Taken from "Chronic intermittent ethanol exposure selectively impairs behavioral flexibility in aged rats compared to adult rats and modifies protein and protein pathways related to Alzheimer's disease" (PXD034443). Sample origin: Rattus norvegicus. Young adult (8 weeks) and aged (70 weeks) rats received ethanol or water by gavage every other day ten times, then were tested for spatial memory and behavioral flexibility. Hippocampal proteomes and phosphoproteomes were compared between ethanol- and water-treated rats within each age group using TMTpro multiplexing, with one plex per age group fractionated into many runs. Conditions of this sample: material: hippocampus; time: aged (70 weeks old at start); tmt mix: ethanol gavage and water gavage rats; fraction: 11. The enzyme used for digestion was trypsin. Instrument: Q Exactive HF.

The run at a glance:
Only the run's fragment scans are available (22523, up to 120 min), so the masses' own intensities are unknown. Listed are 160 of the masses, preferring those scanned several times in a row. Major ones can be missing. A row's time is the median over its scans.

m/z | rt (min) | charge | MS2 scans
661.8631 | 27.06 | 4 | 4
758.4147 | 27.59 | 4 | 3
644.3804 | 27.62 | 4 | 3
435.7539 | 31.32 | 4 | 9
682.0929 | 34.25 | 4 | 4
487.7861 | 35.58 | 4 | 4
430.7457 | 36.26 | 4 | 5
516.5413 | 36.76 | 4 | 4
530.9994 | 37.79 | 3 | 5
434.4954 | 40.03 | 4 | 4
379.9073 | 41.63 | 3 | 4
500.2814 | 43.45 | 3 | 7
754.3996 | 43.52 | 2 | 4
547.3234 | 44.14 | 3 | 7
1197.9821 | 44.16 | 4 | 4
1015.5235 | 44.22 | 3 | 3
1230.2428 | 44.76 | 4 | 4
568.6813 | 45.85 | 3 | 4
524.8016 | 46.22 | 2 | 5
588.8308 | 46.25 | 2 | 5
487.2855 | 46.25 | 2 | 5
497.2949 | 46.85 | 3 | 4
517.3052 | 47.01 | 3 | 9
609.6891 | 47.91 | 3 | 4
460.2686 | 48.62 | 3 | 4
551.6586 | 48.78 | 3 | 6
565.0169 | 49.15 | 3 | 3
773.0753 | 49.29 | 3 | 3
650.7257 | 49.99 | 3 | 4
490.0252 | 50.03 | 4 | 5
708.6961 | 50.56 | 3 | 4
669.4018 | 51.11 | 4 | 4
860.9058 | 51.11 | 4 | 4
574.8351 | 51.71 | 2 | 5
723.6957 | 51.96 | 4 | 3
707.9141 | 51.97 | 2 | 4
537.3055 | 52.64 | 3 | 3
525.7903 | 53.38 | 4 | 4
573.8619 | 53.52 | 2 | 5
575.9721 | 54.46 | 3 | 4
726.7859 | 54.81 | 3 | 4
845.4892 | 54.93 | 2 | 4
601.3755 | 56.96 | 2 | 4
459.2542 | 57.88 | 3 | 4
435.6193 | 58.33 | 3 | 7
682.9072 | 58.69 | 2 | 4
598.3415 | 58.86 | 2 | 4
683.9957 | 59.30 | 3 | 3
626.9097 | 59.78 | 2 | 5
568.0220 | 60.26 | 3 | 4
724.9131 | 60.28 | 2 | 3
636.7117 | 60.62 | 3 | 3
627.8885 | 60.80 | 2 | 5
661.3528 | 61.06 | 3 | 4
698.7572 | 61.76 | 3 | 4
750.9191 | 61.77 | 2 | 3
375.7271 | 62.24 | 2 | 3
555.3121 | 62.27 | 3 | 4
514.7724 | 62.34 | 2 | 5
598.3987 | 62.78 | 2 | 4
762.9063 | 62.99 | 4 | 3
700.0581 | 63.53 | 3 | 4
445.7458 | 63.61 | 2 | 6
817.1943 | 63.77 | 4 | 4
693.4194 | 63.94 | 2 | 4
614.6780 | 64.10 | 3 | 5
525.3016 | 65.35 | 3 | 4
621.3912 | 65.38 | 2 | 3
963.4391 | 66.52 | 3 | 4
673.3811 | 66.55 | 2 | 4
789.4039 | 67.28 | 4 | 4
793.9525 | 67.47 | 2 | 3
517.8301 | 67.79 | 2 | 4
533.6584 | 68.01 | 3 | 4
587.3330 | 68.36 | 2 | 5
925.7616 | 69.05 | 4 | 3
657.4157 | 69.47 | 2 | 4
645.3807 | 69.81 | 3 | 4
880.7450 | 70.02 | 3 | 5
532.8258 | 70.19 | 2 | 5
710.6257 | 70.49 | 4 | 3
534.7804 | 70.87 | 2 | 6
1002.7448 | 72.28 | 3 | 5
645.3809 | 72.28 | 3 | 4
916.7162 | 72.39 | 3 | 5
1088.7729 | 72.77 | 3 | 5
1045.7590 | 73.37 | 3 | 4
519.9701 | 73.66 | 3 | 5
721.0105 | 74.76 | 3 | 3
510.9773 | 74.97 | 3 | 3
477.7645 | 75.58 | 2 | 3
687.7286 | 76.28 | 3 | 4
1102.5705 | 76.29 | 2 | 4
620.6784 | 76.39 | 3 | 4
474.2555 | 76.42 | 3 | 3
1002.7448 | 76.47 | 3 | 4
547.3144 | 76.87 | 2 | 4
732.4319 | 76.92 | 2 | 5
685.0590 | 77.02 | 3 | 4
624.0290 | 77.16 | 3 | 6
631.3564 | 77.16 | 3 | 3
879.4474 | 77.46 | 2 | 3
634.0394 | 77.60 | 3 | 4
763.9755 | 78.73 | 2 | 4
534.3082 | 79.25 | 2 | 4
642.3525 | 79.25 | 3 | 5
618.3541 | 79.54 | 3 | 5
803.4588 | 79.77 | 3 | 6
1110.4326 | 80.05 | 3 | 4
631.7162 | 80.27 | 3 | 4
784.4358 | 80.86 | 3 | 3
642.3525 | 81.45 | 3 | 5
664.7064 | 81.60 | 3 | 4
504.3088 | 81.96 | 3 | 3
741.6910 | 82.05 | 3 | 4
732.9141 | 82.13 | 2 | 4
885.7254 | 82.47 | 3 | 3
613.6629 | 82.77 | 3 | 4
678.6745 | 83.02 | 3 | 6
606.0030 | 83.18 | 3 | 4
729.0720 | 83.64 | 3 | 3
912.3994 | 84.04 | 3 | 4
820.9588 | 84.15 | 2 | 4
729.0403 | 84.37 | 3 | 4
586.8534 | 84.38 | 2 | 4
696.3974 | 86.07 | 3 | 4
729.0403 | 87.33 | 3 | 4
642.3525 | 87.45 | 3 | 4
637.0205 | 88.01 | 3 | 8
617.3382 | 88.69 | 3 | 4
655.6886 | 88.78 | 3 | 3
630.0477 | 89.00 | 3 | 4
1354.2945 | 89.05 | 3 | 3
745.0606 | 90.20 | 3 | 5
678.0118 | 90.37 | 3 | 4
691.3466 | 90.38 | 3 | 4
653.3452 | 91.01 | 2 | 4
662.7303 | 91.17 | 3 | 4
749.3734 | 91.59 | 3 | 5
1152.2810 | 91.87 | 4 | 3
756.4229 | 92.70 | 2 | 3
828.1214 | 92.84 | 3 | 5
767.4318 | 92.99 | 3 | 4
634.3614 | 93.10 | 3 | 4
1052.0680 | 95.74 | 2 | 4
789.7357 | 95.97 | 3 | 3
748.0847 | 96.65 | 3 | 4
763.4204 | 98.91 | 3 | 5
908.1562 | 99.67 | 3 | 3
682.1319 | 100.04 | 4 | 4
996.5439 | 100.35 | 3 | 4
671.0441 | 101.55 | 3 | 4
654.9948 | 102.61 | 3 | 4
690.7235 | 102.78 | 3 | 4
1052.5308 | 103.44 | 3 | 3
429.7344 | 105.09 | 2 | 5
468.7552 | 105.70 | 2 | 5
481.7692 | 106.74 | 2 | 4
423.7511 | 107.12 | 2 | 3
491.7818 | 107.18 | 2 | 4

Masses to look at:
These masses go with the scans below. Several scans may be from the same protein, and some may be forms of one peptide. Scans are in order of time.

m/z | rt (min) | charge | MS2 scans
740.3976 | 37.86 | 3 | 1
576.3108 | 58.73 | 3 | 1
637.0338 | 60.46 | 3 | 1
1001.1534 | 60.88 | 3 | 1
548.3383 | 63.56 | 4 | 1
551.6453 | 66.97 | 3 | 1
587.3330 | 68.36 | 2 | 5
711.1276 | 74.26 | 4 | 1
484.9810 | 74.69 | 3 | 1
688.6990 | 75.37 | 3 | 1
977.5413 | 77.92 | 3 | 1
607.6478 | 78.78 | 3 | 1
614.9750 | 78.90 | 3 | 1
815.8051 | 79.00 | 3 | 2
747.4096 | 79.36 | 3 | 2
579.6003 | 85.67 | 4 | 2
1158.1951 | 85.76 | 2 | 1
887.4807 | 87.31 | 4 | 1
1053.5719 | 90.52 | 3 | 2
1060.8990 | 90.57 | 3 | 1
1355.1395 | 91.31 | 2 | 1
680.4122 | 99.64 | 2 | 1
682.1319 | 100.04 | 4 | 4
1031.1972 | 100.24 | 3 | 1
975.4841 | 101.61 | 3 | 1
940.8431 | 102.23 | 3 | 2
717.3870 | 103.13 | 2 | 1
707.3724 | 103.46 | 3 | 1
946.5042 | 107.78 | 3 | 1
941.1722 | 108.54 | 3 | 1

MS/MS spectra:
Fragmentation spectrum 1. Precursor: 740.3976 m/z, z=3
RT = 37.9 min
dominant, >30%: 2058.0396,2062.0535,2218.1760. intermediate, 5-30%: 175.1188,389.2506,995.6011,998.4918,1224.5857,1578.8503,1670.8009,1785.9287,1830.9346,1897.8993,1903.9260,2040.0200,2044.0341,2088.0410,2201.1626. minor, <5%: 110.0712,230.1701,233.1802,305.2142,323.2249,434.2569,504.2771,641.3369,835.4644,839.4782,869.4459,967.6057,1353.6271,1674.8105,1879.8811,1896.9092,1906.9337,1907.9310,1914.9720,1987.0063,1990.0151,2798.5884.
Interpretation: [TMTpro]-EK[TMTpro]EPEEEVHDLTR (prob. 0.99)
Peaks accounted for: y10 1224.5857; y3 389.2506; b10 1830.9346; b3 995.6011; y1 175.1188; y8 998.4918; b8 1578.8503; y12 1785.9287; y5 641.3369; imm H 110.0712; y7 869.4459; y11 1353.6271; b1 434.2569; a3 967.6057; tag ion 305.2142; y4 504.2771

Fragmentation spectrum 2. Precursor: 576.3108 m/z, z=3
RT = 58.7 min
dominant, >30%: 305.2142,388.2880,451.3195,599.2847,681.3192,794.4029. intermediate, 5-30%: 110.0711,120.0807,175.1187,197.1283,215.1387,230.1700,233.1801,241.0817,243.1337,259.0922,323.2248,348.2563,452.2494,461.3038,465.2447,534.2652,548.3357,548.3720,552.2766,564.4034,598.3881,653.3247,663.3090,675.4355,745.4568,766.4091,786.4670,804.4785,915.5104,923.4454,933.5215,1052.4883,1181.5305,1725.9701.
Interpretation: [TMTpro]-M[Oxidation]M[Oxidation]PASQFFK[TMTpro] (prob. 0.99)
Peaks accounted for: y1 451.3195; tag ion 305.2142; b2 599.2847; imm F 120.0807; b1 452.2494; y2 598.3881; y3 745.4568

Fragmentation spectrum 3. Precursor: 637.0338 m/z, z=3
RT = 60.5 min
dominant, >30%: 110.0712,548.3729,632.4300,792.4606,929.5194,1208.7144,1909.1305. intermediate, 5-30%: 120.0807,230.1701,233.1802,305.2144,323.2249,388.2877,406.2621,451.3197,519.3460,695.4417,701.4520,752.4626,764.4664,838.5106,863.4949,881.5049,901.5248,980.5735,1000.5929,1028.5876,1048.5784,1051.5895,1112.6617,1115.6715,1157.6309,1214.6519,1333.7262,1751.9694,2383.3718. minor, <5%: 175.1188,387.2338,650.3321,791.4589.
Interpretation: [TMTpro]-TIIC[Carbamidomethyl]HVEGFPK[TMTpro] (prob. 0.99)
Peaks accounted for: imm H 110.0712; b4 792.4606; y2 548.3729; b3 632.4300; b5 929.5194; y1 451.3197; b2 519.3460; y5 881.5049; a5 901.5248; y4 752.4626; b8 1214.6519; b7 1157.6309; tag ion 305.2144; imm F 120.0807; b6 1028.5876; a4 764.4664; b1 406.2621; y6 980.5735; a6 1000.5929; y3 695.4417; y5-H2O 863.4949

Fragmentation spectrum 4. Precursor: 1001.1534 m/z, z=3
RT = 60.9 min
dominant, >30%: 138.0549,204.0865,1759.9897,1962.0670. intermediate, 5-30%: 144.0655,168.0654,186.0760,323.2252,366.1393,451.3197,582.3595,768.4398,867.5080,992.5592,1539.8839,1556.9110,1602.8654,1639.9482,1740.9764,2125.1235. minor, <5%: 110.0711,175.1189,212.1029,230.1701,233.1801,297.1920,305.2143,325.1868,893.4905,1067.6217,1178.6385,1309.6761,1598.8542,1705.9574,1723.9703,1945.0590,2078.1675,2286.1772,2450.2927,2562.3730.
Interpretation: [TMTpro]-N[Glycan:HexNAc4Hex3Fuc1]ATVVWMK[TMTpro] (prob. 0.90)
Peaks accounted for: HexNAc oxonium 204.0865; Y1 1759.9897; HexNAc fragment oxonium 138.0549; HexNAc-H2O oxonium 186.0760; HexNAc-2H2O oxonium 168.0654; Y0 1556.9110; y3 768.4398; HexNAc fragment oxonium 144.0655; Y3 2125.1235; y4 867.5080; y1 451.3197; HexHexNAc oxonium 366.1393; y2 582.3595; tag ion 305.2143; y6 1067.6217

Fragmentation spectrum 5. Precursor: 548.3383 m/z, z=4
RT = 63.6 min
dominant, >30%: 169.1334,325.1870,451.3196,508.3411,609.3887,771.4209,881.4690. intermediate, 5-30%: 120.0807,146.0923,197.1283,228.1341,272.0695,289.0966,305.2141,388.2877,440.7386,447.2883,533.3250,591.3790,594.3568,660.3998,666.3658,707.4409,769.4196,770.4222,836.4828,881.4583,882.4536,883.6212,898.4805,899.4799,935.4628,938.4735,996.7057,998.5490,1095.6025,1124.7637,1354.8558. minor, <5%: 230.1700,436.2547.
Interpretation: [TMTpro]-AAFLETEQLK[TMTpro]K[TMTpro] (prob. 0.99)
Peaks accounted for: y1 451.3196; b3 594.3568; b4 707.4409; y2 883.6212; b2 447.2883; y3 996.7057; y4 1124.7637; tag ion 305.2141; b5 836.4828; imm F 120.0807; y6 1354.8558

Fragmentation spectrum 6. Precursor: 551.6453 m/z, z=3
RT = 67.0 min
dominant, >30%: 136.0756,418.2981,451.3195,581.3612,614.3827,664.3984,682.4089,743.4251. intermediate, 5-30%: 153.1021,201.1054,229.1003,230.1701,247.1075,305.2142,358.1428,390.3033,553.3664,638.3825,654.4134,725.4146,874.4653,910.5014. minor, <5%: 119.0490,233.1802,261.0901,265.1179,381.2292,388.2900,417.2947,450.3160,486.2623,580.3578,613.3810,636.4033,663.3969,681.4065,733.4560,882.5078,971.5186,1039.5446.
Interpretation: [TMTpro]-IYTPMEYK[TMTpro] (prob. 0.99)
Peaks accounted for: b3 682.4089; y1 451.3195; b3-H2O 664.3984; y2 614.3827; b2 581.3612; b1 418.2981; imm Y 136.0756; y3 743.4251; internal PM-CO 201.1054; a1 390.3033; internal PM 229.1003; internal PME 358.1428; y4 874.4653; tag ion 305.2142; a3 654.4134; y3-H2O 725.4146; internal YT-H2O 247.1075; b5 910.5014; a2 553.3664; b6 1039.5446; internal ME 261.0901; y5 971.5186; internal YT 265.1179; a5 882.5078; y5²⁺ 486.2623

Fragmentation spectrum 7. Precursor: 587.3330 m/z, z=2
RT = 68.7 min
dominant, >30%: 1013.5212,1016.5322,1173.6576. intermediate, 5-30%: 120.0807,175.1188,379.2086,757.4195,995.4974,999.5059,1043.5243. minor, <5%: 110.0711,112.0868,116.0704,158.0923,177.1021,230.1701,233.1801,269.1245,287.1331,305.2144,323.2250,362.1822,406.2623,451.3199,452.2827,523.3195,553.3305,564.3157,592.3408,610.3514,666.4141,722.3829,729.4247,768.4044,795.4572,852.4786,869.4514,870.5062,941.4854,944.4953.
Interpretation: [TMTpro]-TFLEGFR (prob. 0.90)
Peaks accounted for: parent 1173.6576; y1 175.1188; imm F 120.0807; y3 379.2086; y1-NH3 158.0923; b5 852.4786; b2 553.3305; b3 666.4141; b4 795.4572; y3-NH3 362.1822; tag ion 305.2144; b1 406.2623; imm R-NH3 112.0868; y6 768.4044

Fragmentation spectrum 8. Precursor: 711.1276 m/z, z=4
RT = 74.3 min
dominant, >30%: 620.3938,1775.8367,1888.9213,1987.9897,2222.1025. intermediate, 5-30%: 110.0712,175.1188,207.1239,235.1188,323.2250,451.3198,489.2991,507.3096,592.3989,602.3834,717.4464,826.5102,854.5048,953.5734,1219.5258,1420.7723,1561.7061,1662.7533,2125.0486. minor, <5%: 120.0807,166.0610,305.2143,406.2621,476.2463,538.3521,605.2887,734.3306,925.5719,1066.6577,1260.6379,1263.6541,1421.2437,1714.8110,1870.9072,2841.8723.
Interpretation: [TMTpro]-TTIPHVLLTWRPAGMEEEVSDR (prob. 0.99)
Peaks accounted for: y16 1888.9213; y17 1987.9897; b3 620.3938; y19 2222.1025; y15 1775.8367; y18 2125.0486; b5 854.5048; b2 507.3096; y11 1219.5258; y14 1662.7533; y1 175.1188; internal PH 235.1188; imm H 110.0712; internal PH-CO 207.1239; a5 826.5102; b6 953.5734; a3 592.3989; b3-H2O 602.3834; b4 717.4464; y13 1561.7061; b2-H2O 489.2991; y16-H2O 1870.9072; b7 1066.6577; parent²⁺ 1421.2437; y4 476.2463; b1 406.2621; tag ion 305.2143; y5 605.2887; y6 734.3306

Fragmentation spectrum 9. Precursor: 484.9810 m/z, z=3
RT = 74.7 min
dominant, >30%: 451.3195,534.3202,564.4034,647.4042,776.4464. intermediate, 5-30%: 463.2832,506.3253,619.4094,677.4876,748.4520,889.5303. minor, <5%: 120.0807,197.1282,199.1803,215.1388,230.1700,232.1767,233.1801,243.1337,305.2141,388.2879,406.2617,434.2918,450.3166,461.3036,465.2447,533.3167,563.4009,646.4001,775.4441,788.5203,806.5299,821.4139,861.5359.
Interpretation: [TMTpro]-TGALELLK[TMTpro] (prob. 0.99)
Peaks accounted for: b5 776.4464; y1 451.3195; b3 534.3202; b4 647.4042; y2 564.4034; b6 889.5303; y3 677.4876; a5 748.4520; b2 463.2832; a3 506.3253; a4 619.4094; internal LE 243.1337; tag ion 305.2141; b1 406.2617; internal LE-CO 215.1388; y4 806.5299; a6 861.5359; y4-H2O 788.5203; y1-NH3 434.2918

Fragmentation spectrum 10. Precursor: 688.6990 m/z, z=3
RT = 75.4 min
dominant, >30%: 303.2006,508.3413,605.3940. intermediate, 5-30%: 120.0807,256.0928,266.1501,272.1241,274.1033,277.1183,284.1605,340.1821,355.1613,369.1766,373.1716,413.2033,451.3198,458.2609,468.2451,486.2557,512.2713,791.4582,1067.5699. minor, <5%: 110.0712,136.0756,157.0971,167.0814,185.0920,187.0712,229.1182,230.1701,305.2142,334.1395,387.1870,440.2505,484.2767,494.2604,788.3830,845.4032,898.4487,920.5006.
Interpretation: VGDTIPSVEVFEGEPGK[TMTpro] (prob. 0.99)
Peaks accounted for: y3 605.3940; y2 508.3413; y3²⁺ 303.2006; internal PSVE 413.2033; imm F 120.0807; y1 451.3198; internal PSVEV 512.2713; b4-H2O 355.1613; y5 791.4582; b4 373.1716; a5 458.2609; internal PSV-H2O 266.1501; internal FE 277.1183; b5-H2O 468.2451; internal PSV 284.1605; internal GDT 274.1033; y7 1067.5699; b3 272.1241; b5 486.2557; internal GDT-H2O 256.0928; internal PS 185.0920; tag ion 305.2142; internal GDTI 387.1870; y6 920.5006; internal FEG 334.1395; internal EG 187.0712; b9 898.4487; b2 157.0971; internal PS-H2O 167.0814; internal VE 229.1182

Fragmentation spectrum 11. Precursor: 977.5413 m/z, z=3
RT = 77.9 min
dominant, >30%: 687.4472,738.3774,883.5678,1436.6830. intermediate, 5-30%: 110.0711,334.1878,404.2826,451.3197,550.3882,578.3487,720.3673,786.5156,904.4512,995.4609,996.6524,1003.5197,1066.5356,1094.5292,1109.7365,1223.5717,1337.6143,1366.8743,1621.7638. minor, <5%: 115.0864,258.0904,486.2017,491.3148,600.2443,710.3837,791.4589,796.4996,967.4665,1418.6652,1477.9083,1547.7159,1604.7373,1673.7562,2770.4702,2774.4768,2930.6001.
Interpretation: [TMTpro]-VSSC[Carbamidomethyl]PC[Carbamidomethyl]VENVQGSLLIPVHVK[TMTpro] (prob. 0.99)
Peaks accounted for: y5 883.5678; b10 1436.6830; b4 738.3774; y3 687.4472; b7 1094.5292; y1 451.3197; b8 1223.5717; y2 550.3882; b6 995.4609; y6 996.6524; b9 1337.6143; b12 1621.7638; b1 404.2826; y7 1109.7365; y10 1366.8743; imm H 110.0711; y4 786.5156; b3 578.3487; a7 1066.5356; internal PVH 334.1878; b4-H2O 720.3673; a4 710.3837; internal PC[Carbamidomethyl]VE 486.2017; internal PC[Carbamidomethyl]VEN 600.2443; b10-H2O 1418.6652; b12-NH3 1604.7373; b2 491.3148; a6 967.4665; parent 2930.6001; y11-NH3 1477.9083; internal C[Carbamidomethyl]P 258.0904; b11-NH3 1547.7159

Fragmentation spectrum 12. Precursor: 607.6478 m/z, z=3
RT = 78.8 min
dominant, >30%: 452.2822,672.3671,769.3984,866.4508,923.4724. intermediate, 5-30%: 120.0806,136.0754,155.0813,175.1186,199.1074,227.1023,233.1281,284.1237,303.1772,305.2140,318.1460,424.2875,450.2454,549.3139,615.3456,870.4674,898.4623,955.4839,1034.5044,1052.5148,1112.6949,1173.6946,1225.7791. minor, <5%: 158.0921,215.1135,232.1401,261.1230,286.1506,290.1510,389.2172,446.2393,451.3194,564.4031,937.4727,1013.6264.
Interpretation: [TMTpro]-FYGPEGPYGVFAGR (prob. 0.99)
Peaks accounted for: b3 672.3671; y8 866.4508; y7 769.3984; b1 452.2822; y9 923.4724; b2 615.3456; y4 450.2454; b6 955.4839; imm Y 136.0754; internal PY-CO 233.1281; b5 898.4623; internal PE 227.1023; internal GP 155.0813; y5 549.3139; a1 424.2875; y10 1052.5148; internal GPE 284.1237; internal YGP 318.1460; a5 870.4674; internal PE-CO 199.1074; y10-H2O 1034.5044; imm F 120.0806; y1 175.1186; y3 303.1772; tag ion 305.2140; b6-H2O 937.4727; y2 232.1401; y1-NH3 158.0921; y3-NH3 286.1506; internal PY 261.1230; y2-NH3 215.1135

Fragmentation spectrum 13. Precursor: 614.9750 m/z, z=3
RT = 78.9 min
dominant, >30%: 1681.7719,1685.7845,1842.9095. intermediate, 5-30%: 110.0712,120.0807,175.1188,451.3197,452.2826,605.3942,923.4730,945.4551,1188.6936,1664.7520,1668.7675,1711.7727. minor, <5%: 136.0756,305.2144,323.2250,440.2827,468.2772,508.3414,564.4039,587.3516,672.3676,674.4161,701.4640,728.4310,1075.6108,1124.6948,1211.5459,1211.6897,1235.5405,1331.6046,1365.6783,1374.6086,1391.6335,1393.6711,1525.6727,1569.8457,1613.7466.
Interpretation: [TMTpro]-FYGPEGPYGVFAGR and a sodium ion in place of a proton (+21.982 Da), position not fixed by the fragments (prob. 0.40)
Peaks accounted for: parent 1842.9095; imm F 120.0807; b1 452.2826; y9 923.4730; y1 175.1188; imm Y 136.0756; tag ion 305.2144; b3 672.3676; a2 587.3516; y12-NH3 1211.5459; y13-NH3 1374.6086; a10 1365.6783; b10 1393.6711; y13 1391.6335

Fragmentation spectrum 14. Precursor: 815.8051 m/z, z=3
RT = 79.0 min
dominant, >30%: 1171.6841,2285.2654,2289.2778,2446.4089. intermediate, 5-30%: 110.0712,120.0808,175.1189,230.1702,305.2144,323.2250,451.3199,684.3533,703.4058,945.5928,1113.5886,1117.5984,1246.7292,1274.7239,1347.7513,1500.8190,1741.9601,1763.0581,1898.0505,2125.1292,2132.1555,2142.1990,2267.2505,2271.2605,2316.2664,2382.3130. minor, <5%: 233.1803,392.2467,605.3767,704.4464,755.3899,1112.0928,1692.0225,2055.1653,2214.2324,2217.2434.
Interpretation: [TMTpro]-SYEASK[TMTpro]PELQVGLFLR (prob. 0.99)
Peaks accounted for: y10 1171.6841; b6 1274.7239; y1 175.1189; y8 945.5928; b3 684.3533; b12 1898.0505; tag ion 305.2144; imm F 120.0808; b10 1741.9601; b8 1500.8190; a6 1246.7292; b4 755.3899; b1 392.2467; y5 605.3767; y6 704.4464

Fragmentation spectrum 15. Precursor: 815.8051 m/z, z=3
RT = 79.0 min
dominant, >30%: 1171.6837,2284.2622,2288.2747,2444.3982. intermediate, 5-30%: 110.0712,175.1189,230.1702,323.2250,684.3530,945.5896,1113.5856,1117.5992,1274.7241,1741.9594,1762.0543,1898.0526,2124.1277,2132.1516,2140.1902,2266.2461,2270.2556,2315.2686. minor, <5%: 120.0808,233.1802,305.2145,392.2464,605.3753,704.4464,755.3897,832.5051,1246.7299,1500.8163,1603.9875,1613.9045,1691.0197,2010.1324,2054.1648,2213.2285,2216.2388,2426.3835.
Same precursor as scan 14 and at about the same time. Recurring here: that scan's b8, b10, b12, y1, y5, y6, y8 and y10.
Interpretation: [TMTpro]-SYEASK[TMTpro]PELQVGLFLR (prob. 0.99)
Peaks accounted for: y10 1171.6837; b6 1274.7241; y8 945.5896; y1 175.1189; y13 1762.0543; b12 1898.0526; b3 684.3530; b10 1741.9594; b14-H2O 2140.1902; tag ion 305.2145; b8 1500.8163; imm F 120.0808; y12 1691.0197; y15 2054.1648; y7 832.5051; a6 1246.7299; b4 755.3897; y11 1603.9875; b1 392.2464; b9 1613.9045; y5 605.3753; y6 704.4464

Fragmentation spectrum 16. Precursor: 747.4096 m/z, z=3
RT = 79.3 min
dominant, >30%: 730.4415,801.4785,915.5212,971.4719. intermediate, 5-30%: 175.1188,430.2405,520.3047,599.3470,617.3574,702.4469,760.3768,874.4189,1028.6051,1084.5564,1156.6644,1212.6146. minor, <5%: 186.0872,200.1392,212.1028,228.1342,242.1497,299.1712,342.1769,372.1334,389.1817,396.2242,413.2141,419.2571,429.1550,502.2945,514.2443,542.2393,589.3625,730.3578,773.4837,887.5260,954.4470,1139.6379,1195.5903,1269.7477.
Interpretation: [TMTpro]-NTPLANLQIPNC[Carbamidomethyl]GLPSAR (prob. 0.99)
Peaks accounted for: y9 971.4719; b6 915.5212; b4 730.4415; b5 801.4785; b2 520.3047; b7 1028.6051; y4 430.2405; y10 1084.5564; b3 617.3574; y11 1212.6146; b8 1156.6644; y8 874.4189; y7 760.3768; b3-H2O 599.3470; a4 702.4469; y1 175.1188; y9-NH3 954.4470; b1 419.2571; a3 589.3625; y4-NH3 413.2141; internal LQ 242.1497; b8-NH3 1139.6379; b2-H2O 502.2945; internal AN 186.0872; b9 1269.7477; y11-NH3 1195.5903; internal PN 212.1028; internal NL-CO 200.1392; internal PNC[Carbamidomethyl]GL 542.2393; internal PNC[Carbamidomethyl]G 429.1550; a6 887.5260; internal LAN 299.1712; a5 773.4837; internal NL 228.1342; internal PLAN 396.2242; internal PNC[Carbamidomethyl] 372.1334

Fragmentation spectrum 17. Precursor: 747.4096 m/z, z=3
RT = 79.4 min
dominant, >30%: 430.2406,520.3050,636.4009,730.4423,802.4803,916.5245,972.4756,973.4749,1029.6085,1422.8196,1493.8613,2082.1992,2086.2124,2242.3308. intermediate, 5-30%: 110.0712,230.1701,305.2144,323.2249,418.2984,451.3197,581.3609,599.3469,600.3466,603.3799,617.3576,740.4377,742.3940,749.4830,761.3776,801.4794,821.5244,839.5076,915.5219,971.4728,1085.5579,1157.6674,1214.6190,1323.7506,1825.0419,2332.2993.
Same precursor as scan 16 and at about the same time. Shared peaks include scan 16's b2, b3, b4, b5, b6, y4 and y9.
Interpretation: [TMTpro]-NTPLANLQIPNC[Carbamidomethyl]GLPSAR (prob. 0.90)
Peaks accounted for: b4 730.4423; b2 520.3050; y4 430.2406; b3 617.3576; y9 971.4728; tag ion 305.2144; b6 915.5219; b5 801.4794; y6 600.3466; b3-H2O 599.3469

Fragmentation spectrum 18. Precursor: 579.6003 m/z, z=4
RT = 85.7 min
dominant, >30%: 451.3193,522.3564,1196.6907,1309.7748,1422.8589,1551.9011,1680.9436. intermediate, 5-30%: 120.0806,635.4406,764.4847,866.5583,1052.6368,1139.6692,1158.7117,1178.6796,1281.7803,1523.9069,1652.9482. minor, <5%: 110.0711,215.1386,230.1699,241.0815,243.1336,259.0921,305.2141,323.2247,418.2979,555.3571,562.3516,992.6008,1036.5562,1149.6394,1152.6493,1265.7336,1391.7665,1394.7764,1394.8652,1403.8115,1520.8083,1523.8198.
Interpretation: [TMTpro]-K[TMTpro]EWSGLLEELAK[TMTpro] (prob. 0.99)
Peaks accounted for: b6 1309.7748; b5 1196.6907; y2 522.3564; b8 1551.9011; b7 1422.8589; y1 451.3193; b9 1680.9436; a6 1281.7803; y3 635.4406; y8-H2O 1158.7117; b4 1139.6692; b3 1052.6368; b5-H2O 1178.6796; a9 1652.9482; y4 764.4847; a8 1523.9069; b2 866.5583; a7 1394.8652; internal EE 259.0921; internal LE 243.1336; tag ion 305.2141; internal LE-CO 215.1386; internal EE-H2O 241.0815

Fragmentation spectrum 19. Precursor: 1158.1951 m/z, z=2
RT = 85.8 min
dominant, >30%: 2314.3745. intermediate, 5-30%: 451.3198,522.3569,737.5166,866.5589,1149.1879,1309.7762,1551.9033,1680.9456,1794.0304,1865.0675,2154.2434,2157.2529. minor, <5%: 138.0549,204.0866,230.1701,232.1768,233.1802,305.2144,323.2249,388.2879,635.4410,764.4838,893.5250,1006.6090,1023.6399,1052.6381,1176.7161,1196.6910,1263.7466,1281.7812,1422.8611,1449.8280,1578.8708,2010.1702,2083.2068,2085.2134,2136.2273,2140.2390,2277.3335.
The same neutral mass as scan 18, at another charge and at about the same time. Recurring here: that scan's b6, b7, b8, b9, y1, y2, y3 and y4.
Interpretation: [TMTpro]-K[TMTpro]EWSGLLEELAK[TMTpro] (prob. 0.99)
Peaks accounted for: b9 1680.9456; y1 451.3198; b10 1794.0304; b8 1551.9033; b1 737.5166; y2 522.3569; b6 1309.7762; b11 1865.0675; b2 866.5589; parent-H2O²⁺ 1149.1879; b7 1422.8611; y3 635.4410; y9 1263.7466; b3 1052.6381; y4 764.4838; y10 1449.8280; y8 1176.7161; y5 893.5250; y6 1006.6090; y11 1578.8708; tag ion 305.2144; b5 1196.6910; a6 1281.7812

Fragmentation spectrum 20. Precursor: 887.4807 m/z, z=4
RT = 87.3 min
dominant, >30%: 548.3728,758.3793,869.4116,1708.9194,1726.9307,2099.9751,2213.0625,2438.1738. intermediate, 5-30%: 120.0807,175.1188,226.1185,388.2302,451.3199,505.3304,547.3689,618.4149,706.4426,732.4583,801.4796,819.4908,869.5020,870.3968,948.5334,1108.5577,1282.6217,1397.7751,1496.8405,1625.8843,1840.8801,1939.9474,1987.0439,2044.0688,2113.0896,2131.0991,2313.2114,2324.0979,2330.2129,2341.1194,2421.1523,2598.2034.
Interpretation: [TMTpro]-ILLDQGQTHSVETPYGSVTFTVYGTPK[TMTpro] (prob. 0.90)
Peaks accounted for: b13 1726.9307; y2 548.3728; b13-H2O 1708.9194; b12 1625.8843; b17-H2O 2113.0896; y4 706.4426; b17 2131.0991; b15 1987.0439; y5 869.5020; imm F 120.0807; b16 2044.0688; b11 1496.8405; b19-H2O 2313.2114; y1 451.3199; b10 1397.7751

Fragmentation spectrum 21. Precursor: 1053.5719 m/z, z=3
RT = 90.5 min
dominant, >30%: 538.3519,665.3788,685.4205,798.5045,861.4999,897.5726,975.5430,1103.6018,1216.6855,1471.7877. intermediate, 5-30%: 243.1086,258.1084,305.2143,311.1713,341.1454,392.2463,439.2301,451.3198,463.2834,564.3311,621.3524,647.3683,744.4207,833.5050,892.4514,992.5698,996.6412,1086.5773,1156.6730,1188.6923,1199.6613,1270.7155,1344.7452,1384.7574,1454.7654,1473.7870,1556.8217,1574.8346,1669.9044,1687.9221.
Interpretation: [TMTpro]-SATTPVNQIQETISNNC[Carbamidomethyl]VVIFSK[TMTpro] (prob. 0.99)
Peaks accounted for: b8 1103.6018; b4 665.3788; y3 685.4205; y4 798.5045; b9 1216.6855; b6 861.4999; y2 538.3519; y5 897.5726; b7 975.5430; y10 1471.7877; y1 451.3198; b3 564.3311; b4-H2O 647.3683; y6 996.6412; b10 1344.7452; b8-NH3 1086.5773; internal PVNQ 439.2301; y7 1156.6730; b11 1473.7870; b9-NH3 1199.6613; b12-H2O 1556.8217; internal NQ 243.1086; internal PVN 311.1713; b12 1574.8346; b13-H2O 1669.9044; y8 1270.7155; y9 1384.7574; a6 833.5050; y10-NH3 1454.7654; b2 463.2834; b1 392.2463; internal QE 258.1084; tag ion 305.2143; b13 1687.9221; b5-H2O 744.4207; a9 1188.6923

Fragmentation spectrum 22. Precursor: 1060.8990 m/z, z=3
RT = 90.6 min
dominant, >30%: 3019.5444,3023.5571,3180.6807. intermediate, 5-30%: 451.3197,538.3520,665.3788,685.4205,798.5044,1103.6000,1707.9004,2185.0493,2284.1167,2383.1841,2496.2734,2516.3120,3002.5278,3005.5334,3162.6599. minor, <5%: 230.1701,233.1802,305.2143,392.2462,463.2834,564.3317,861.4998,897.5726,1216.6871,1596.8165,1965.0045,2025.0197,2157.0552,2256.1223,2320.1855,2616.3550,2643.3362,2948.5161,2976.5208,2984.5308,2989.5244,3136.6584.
Compared with scan 21, the neutral mass is about 21.98 Da heavier. Recurring here: that scan's b6, b8, b9, y1, y2, y3, y4 and y5. Moved by the same mass: scan 21's b12 to 1596.8165.
Interpretation: [TMTpro]-SATTPVNQIQETISNNC[Carbamidomethyl]VVIFSK[TMTpro], carrying a sodium ion in place of a proton (+21.982 Da) at an undetermined site (prob. 0.90)
Peaks accounted for: parent 3180.6807; b19 2383.1841; b4 665.3788; y3 685.4205; y19 2516.3120; b20 2496.2734; b17 2185.0493; b18 2284.1167; y2 538.3520; y4 798.5044; y1 451.3197; b8 1103.6000; y14 1965.0045; y5 897.5726; b3 564.3317; a17 2157.0552; tag ion 305.2143; b6 861.4998; b1 392.2462; b9 1216.6871; b21 2643.3362; a18 2256.1223; b2 463.2834; y17 2320.1855; b16 2025.0197; b12 1596.8165

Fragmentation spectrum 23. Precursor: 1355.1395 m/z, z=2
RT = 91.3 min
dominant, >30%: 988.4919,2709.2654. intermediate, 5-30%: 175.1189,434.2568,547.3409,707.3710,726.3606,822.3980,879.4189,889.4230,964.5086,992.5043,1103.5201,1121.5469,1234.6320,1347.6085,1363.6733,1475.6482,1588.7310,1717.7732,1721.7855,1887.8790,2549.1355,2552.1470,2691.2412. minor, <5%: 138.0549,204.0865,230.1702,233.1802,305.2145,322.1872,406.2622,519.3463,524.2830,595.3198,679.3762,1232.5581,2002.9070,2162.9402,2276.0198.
Interpretation: [TMTpro]-ELC[Carbamidomethyl]DGLELENEDVYMATTFR (prob. 0.99)
Peaks accounted for: parent 2709.2654; y8 988.4919; y16 1887.8790; b4 822.3980; b1 434.2568; b7 1121.5469; y13 1588.7310; b6 992.5043; y9 1103.5201; y7 889.4230; b2 547.3409; b5 879.4189; b9 1363.6733; y14 1717.7732; y12 1475.6482; b8 1234.6320; y1 175.1189; b12 1721.7855; b3 707.3710; y6 726.3606; a6 964.5086; y5 595.3198; y10 1232.5581; y17 2002.9070; a1 406.2622; y18 2162.9402; y4 524.2830; tag ion 305.2145; y19 2276.0198; a3 679.3762; y2 322.1872; a2 519.3463

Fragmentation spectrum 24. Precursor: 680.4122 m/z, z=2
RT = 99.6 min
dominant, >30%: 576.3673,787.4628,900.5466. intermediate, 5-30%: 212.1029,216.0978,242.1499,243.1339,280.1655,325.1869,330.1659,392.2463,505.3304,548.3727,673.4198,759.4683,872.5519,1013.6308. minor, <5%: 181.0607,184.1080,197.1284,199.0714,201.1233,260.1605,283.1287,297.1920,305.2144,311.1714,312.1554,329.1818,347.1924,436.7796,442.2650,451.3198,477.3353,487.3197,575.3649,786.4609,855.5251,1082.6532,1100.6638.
Interpretation: [TMTpro]-SLAPNILSQL (prob. 0.99)
Peaks accounted for: b5 787.4628; b3 576.3673; b6 900.5466; internal PN 212.1029; b2 505.3304; internal SQ 216.0978; y2-H2O 242.1499; y2-NH3 243.1339; a6 872.5519; b1 392.2463; b7 1013.6308; b4 673.4198; y3-NH3 330.1659; internal PNI 325.1869; a5 759.4683; a3 548.3727; y2 260.1605; y3 347.1924; a2 477.3353; b8-H2O 1082.6532; internal LS 201.1233; b8 1100.6638; internal PN-CO 184.1080; b2-H2O 487.3197; tag ion 305.2144; y4-H2O 442.2650; y3-H2O 329.1818

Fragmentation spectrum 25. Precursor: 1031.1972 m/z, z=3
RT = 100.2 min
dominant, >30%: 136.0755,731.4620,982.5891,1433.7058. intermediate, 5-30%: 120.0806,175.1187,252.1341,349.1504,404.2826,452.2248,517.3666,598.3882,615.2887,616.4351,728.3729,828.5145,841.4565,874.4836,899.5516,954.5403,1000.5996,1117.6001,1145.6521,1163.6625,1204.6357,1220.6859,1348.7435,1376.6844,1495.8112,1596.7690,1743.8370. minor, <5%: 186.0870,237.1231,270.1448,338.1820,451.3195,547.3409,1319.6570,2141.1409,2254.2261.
Interpretation: [TMTpro]-VLVDPATYGQFYGGDSYIILYNYR (prob. 0.99)
Peaks accounted for: b4 731.4620; imm Y 136.0755; b7-H2O 982.5891; y12 1433.7058; y5 728.3729; b6 899.5516; b7 1000.5996; b3 616.4351; y6 841.4565; y4 615.2887; y13 1596.7690; b11 1495.8112; b8-H2O 1145.6521; y9 1204.6357; b1 404.2826; b2 517.3666; y3 452.2248; internal PAT-H2O 252.1341; y7 954.5403; b5 828.5145; y11 1376.6844; b9 1220.6859; internal YGQ 349.1504; y8 1117.6001; y14 1743.8370; imm F 120.0806; b10 1348.7435; y1 175.1187; b8 1163.6625; y10 1319.6570; y2 338.1820; internal PAT 270.1448; internal GQ 186.0870

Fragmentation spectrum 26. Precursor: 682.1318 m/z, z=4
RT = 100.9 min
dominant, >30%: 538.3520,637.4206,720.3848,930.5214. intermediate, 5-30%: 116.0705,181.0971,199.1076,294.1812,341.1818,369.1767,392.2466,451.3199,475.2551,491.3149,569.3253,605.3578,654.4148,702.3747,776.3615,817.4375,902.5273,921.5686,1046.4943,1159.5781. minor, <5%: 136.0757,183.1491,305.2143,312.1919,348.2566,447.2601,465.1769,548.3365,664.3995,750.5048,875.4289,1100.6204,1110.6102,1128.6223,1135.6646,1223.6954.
Interpretation: [TMTpro]-SVGGDPLPTLYWDVGNLVSK[TMTpro] (prob. 0.99)
Peaks accounted for: b5 720.3848; y2 538.3520; b7 930.5214; y3 637.4206; b6 817.4375; y1 451.3199; internal PTLYWD 776.3615; a7 902.5273; b4 605.3578; y6 921.5686; b5-H2O 702.3747; internal PT-H2O 181.0971; b2 491.3149; internal LPT-H2O 294.1812; b1 392.2466; internal PTLY 475.2551; internal PT 199.1076; imm Y 136.0757; y4 750.5048; internal LPT 312.1919; internal YWD 465.1769; b9-H2O 1110.6102; b3 548.3365; tag ion 305.2143; b10-H2O 1223.6954; b9 1128.6223; a9 1100.6204; y8 1135.6646

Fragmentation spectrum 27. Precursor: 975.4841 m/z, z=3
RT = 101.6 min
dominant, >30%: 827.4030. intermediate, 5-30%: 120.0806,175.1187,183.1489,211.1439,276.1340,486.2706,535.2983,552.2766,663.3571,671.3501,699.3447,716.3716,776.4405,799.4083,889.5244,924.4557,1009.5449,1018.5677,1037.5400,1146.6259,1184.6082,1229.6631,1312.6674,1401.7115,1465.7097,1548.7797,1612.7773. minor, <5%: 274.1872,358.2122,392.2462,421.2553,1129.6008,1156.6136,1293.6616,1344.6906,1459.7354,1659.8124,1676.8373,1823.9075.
Interpretation: [TMTpro]-SC[Carbamidomethyl]FQPLFQFGDM[Oxidation]QEIIQNFVR (prob. 0.99)
Peaks accounted for: b4 827.4030; imm F 120.0806; y6 776.4405; b3 699.3447; b6 1037.5400; b2 552.2766; y12-CH4SO 1401.7115; y5 663.3571; y7 889.5244; y13-CH4SO 1548.7797; y8 1018.5677; b7 1184.6082; a4 799.4083; b5 924.4557; internal PL-CO 183.1489; y9 1146.6259; y4 535.2983; y12 1465.7097; internal PL 211.1439; b8 1312.6674; y1 175.1187; y10-CH4SO 1229.6631; internal FQ 276.1340; a6 1009.5449; a3 671.3501; y13 1612.7773; internal FQPL 486.2706; a7 1156.6136; y11-CH4SO 1344.6906; y14-CH4SO 1676.8373; b9 1459.7354; y3 421.2553; b1 392.2462; y9-NH3 1129.6008; y10 1293.6616; y15-CH4SO 1823.9075; y2 274.1872; internal PLF 358.2122

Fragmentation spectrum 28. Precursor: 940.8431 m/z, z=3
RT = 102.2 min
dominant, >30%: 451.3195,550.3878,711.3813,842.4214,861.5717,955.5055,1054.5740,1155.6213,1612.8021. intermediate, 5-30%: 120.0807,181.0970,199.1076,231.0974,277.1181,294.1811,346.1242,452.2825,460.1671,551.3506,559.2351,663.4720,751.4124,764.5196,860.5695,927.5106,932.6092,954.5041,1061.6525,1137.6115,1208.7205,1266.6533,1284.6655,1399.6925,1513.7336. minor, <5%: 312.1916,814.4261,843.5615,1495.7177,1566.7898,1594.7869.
Interpretation: [TMTpro]-FVC[Carbamidomethyl]MLVTEDNVFEAPTLVK[TMTpro] (prob. 0.99)
Peaks accounted for: y5 861.5717; b6 1054.5740; b5 955.5055; b4 842.4214; b11 1612.8021; y1 451.3195; y2 550.3878; b7 1155.6213; b3 711.3813; y6 932.6092; y3 663.4720; b10 1513.7336; y8 1208.7205; b7-H2O 1137.6115; b2 551.3506; y4 764.5196; b9 1399.6925; internal TEDN 460.1671; b8-H2O 1266.6533; y7 1061.6525; b1 452.2825; internal TE 231.0974; internal FE 277.1181; internal TED 346.1242; imm F 120.0807; internal PT 199.1076; a5 927.5106; b8 1284.6655; internal PT-H2O 181.0970; internal PTL-H2O 294.1811; internal PTL 312.1916; y5-H2O 843.5615; b11-H2O 1594.7869; b10-H2O 1495.7177; a4 814.4261

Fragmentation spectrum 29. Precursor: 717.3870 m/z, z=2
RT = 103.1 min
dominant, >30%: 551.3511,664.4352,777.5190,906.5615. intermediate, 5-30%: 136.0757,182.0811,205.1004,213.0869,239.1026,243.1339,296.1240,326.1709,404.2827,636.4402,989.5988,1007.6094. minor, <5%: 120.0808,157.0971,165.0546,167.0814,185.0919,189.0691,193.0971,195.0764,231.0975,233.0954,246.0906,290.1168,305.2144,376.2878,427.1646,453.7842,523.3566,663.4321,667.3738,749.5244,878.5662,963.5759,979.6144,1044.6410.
Interpretation: [TMTpro]-VFIIETMGGY (prob. 0.99)
Peaks accounted for: b3 664.4352; b4 777.5190; b2 551.3511; b5 906.5615; y1 182.0811; b6-H2O 989.5988; b1 404.2827; imm Y 136.0757; b6 1007.6094; y2 239.1026; a3 636.4402; internal ET-H2O 213.0869; y3 296.1240; internal TM-CO 205.1004; internal IE 243.1339; a1 376.2878; internal MG 189.0691; internal TM 233.0954; internal MGG 246.0906; a4 749.5244; a5 878.5662; tag ion 305.2144; internal TMG 290.1168; y4 427.1646; a2 523.3566; imm F 120.0808; internal ET 231.0975; a6 979.6144

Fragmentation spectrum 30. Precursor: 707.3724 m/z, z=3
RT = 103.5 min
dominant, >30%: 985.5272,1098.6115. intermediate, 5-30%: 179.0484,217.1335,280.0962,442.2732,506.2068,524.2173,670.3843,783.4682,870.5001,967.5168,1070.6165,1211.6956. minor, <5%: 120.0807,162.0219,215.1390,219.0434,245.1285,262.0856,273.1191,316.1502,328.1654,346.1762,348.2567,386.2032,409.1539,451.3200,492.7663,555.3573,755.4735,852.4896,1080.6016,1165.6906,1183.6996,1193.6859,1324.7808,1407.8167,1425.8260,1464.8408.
Interpretation: [TMTpro]-HLDLSDLILTGNPFTC[Carbamidomethyl] (prob. 0.99)
Peaks accounted for: b6 985.5272; b7 1098.6115; b3 670.3843; b8 1211.6956; y2 280.0962; y1 179.0484; a7 1070.6165; b6-H2O 967.5168; b4 783.4682; y4-H2O 506.2068; internal PF-CO 217.1335; y4 524.2173; b5 870.5001; b1 442.2732; b9 1324.7808; internal PFT 346.1762; internal PF 245.1285; b5-H2O 852.4896; b10-H2O 1407.8167; a8 1183.6996; b2 555.3573; imm F 120.0807; a4 755.4735; y2-H2O 262.0856; b7-H2O 1080.6016; internal TGN 273.1191; internal LT 215.1390; y3-H2O 409.1539; b10 1425.8260; internal PFT-H2O 328.1654; internal LTGN 386.2032; b8-H2O 1193.6859; internal DLS 316.1502; b11-H2O 1464.8408

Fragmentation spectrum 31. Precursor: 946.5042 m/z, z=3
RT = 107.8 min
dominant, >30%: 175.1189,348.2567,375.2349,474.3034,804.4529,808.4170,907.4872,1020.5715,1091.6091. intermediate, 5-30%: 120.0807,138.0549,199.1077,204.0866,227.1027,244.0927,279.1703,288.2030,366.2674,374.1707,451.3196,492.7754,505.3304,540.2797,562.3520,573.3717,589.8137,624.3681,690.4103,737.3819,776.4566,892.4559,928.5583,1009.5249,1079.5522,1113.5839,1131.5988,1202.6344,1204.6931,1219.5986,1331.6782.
Interpretation: [TMTpro]-M[Oxidation]GVEAVLALLEATPETPAC[Trioxidation]VVSLR (prob. 0.85)
Peaks accounted for: b6 907.4872; b8 1091.6091; b7 1020.5715; y4 474.3034; y3 375.2349; b5 808.4170; y1 175.1189; b9 1204.6931; internal PE 227.1027; y11 1219.5986; y8 892.4559; y5 573.3717; y2 288.2030; b4 737.3819; internal TP 199.1077

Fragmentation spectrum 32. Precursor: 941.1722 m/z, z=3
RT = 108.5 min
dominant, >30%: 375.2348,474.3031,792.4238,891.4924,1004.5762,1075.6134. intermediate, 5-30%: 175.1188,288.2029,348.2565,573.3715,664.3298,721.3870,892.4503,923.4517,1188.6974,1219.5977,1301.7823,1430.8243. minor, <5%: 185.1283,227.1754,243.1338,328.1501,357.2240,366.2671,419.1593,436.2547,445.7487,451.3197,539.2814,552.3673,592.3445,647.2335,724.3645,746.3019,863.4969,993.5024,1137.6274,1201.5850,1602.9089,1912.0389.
Compared with scan 31, this peptide measures about 16.00 Da lighter. Recurring here: that scan's y1, y2, y3, y4, y5, y8 and y11. Moved by the same mass: that scan's b4 to 721.3870, b5 to 792.4238, b6 to 891.4924, b7 to 1004.5762, b8 to 1075.6134.
Interpretation: [TMTpro]-MGVEAVLALLEATPETPAC[Trioxidation]VVSLR (prob. 0.90)
Peaks accounted for: b6 891.4924; b8 1075.6134; b7 1004.5762; b5 792.4238; y4 474.3031; y3 375.2348; b9 1188.6974; y1 175.1188; y11 1219.5977; y5 573.3715; b4 721.3870; y2 288.2029; y8 892.4503; b10 1301.7823; b11 1430.8243; y9 993.5024; b3 592.3445; internal LE 243.1338; y11-H2O 1201.5850; internal TPE 328.1501; a6 863.4969; b16-H2O 1912.0389; internal PETPAC[Trioxidation] 647.2335; internal PAC[Trioxidation]V 419.1593; y6 724.3645; internal LA 185.1283; b1 436.2547; y3-H2O 357.2240; b13 1602.9089; internal LL 227.1754

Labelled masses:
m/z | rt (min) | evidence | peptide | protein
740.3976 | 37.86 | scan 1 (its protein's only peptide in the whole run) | [TMTpro]-EK[TMTpro]EPEEEVHDLTR | Fermt3 (rests on one peptide)
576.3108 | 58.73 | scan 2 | [TMTpro]-M[Oxidation]M[Oxidation]PASQFFK[TMTpro] | Aldh1l1
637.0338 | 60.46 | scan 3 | [TMTpro]-TIIC[Carbamidomethyl]HVEGFPK[TMTpro] | Alcam
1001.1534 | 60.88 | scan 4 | [TMTpro]-N[Glycan:HexNAc4Hex3Fuc1]ATVVWMK[TMTpro] | Alcam
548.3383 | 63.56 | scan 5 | [TMTpro]-AAFLETEQLK[TMTpro]K[TMTpro] | Alcam
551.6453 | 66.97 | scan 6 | [TMTpro]-IYTPMEYK[TMTpro] | Idh3B
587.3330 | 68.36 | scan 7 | [TMTpro]-TFLEGFR | Arfgef2
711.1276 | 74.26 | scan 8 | [TMTpro]-TTIPHVLLTWRPAGMEEEVSDR | Arfgef2
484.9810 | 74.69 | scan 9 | [TMTpro]-TGALELLK[TMTpro] | Gsn
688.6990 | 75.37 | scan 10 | VGDTIPSVEVFEGEPGK[TMTpro] | Prdx5
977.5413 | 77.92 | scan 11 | [TMTpro]-VSSC[Carbamidomethyl]PC[Carbamidomethyl]VENVQGSLLIPVHVK[TMTpro] | Plxnb1
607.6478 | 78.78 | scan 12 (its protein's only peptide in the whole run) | [TMTpro]-FYGPEGPYGVFAGR | Pgrmc1 (rests on one peptide)
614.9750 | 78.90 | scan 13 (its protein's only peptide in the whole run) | [TMTpro]-FYGPEGPYGVFAGR and a sodium ion in place of a proton (+21.982 Da), position not fixed by the fragments (only a guess) | Pgrmc1, if the peptide is right (rests on one peptide)
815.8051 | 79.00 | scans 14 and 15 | [TMTpro]-SYEASK[TMTpro]PELQVGLFLR | Plxnb1
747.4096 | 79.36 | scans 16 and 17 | [TMTpro]-NTPLANLQIPNC[Carbamidomethyl]GLPSAR | Ntrk2
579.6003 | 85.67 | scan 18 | [TMTpro]-K[TMTpro]EWSGLLEELAK[TMTpro] | Pfkp
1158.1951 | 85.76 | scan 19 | [TMTpro]-K[TMTpro]EWSGLLEELAK[TMTpro] | Pfkp
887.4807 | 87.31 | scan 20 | [TMTpro]-ILLDQGQTHSVETPYGSVTFTVYGTPK[TMTpro] | Ndrg2
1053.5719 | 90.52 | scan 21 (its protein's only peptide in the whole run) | [TMTpro]-SATTPVNQIQETISNNC[Carbamidomethyl]VVIFSK[TMTpro] | Glrx2 (rests on one peptide)
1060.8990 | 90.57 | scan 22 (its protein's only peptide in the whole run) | [TMTpro]-SATTPVNQIQETISNNC[Carbamidomethyl]VVIFSK[TMTpro] with a sodium ion in place of a proton (+21.982 Da) (unlocalised) | Glrx2 (rests on one peptide)
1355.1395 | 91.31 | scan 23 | [TMTpro]-ELC[Carbamidomethyl]DGLELENEDVYMATTFR | Aldh1l1
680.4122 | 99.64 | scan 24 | [TMTpro]-SLAPNILSQL | Prdx5
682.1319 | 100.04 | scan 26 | [TMTpro]-SVGGDPLPTLYWDVGNLVSK[TMTpro] | Ntrk2
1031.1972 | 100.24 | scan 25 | [TMTpro]-VLVDPATYGQFYGGDSYIILYNYR | Gsn
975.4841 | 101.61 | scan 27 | [TMTpro]-SC[Carbamidomethyl]FQPLFQFGDM[Oxidation]QEIIQNFVR | Ndrg2
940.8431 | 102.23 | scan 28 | [TMTpro]-FVC[Carbamidomethyl]MLVTEDNVFEAPTLVK[TMTpro] | Alcam
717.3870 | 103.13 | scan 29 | [TMTpro]-VFIIETMGGY | Pfkp (or a close relative)
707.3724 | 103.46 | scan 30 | [TMTpro]-HLDLSDLILTGNPFTC[Carbamidomethyl] | Ntrk2
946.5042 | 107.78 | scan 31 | [TMTpro]-M[Oxidation]GVEAVLALLEATPETPAC[Trioxidation]VVSLR | Pfkp
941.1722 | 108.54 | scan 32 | [TMTpro]-MGVEAVLALLEATPETPAC[Trioxidation]VVSLR | Pfkp

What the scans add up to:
- Scans 2 and 23: 2 peptides of Cytosolic 10-formyltetrahydrofolate dehydrogenase (Aldh1l1, P28037). These scans cover residues 299-307 and 366-385 of its 902 residues.
- Scans 3, 4, 5 and 28: 4 peptides of CD166 antigen (Alcam, O35112). These scans cover residues 111-129, 143-153, 361-368 and 432-442 of its 583 residues.
- Scans 7 and 8: 2 peptides of Brefeldin A-inhibited guanine nucleotide-exchange protein 2 (Arfgef2, Q7TSU1). These scans cover residues 735-741 and 1487-1508 of its 1791 residues.
- Scans 9 and 25: 2 peptides of Gelsolin (Gsn, Q68FP1). These scans cover residues 456-479 and 614-621 of its 780 residues.
- Scans 10 and 24: 2 peptides of Peroxiredoxin-5, mitochondrial (Prdx5, Q9R063). These scans cover residues 57-73 and 204-213 of its 213 residues.
- Scans 11, 14 and 15: 2 peptides of Plexin-B1 (Plxnb1, D3ZDX5). These scans cover residues 908-928 and 985-1000 of its 2121 residues.
- Scans 16, 17, 26 and 30: 3 peptides of BDNF/NT-3 growth factors receptor (Ntrk2, Q63604). These scans cover residues 137-152, 183-200 and 219-238 of its 821 residues.
- Scans 18, 19, 29, 31 and 32: 3 peptides of ATP-dependent 6-phosphofructokinase, platelet type (Pfkp, P47860). These scans cover residues 139-150, 325-348 and 577-586 of its 788 residues. 1 of the peptides could also come from a close relative.
- Scans 20 and 27: 2 peptides of Protein NDRG2 (Ndrg2, Q8VBU2). These scans cover residues 33-59 and 77-97 of its 371 residues.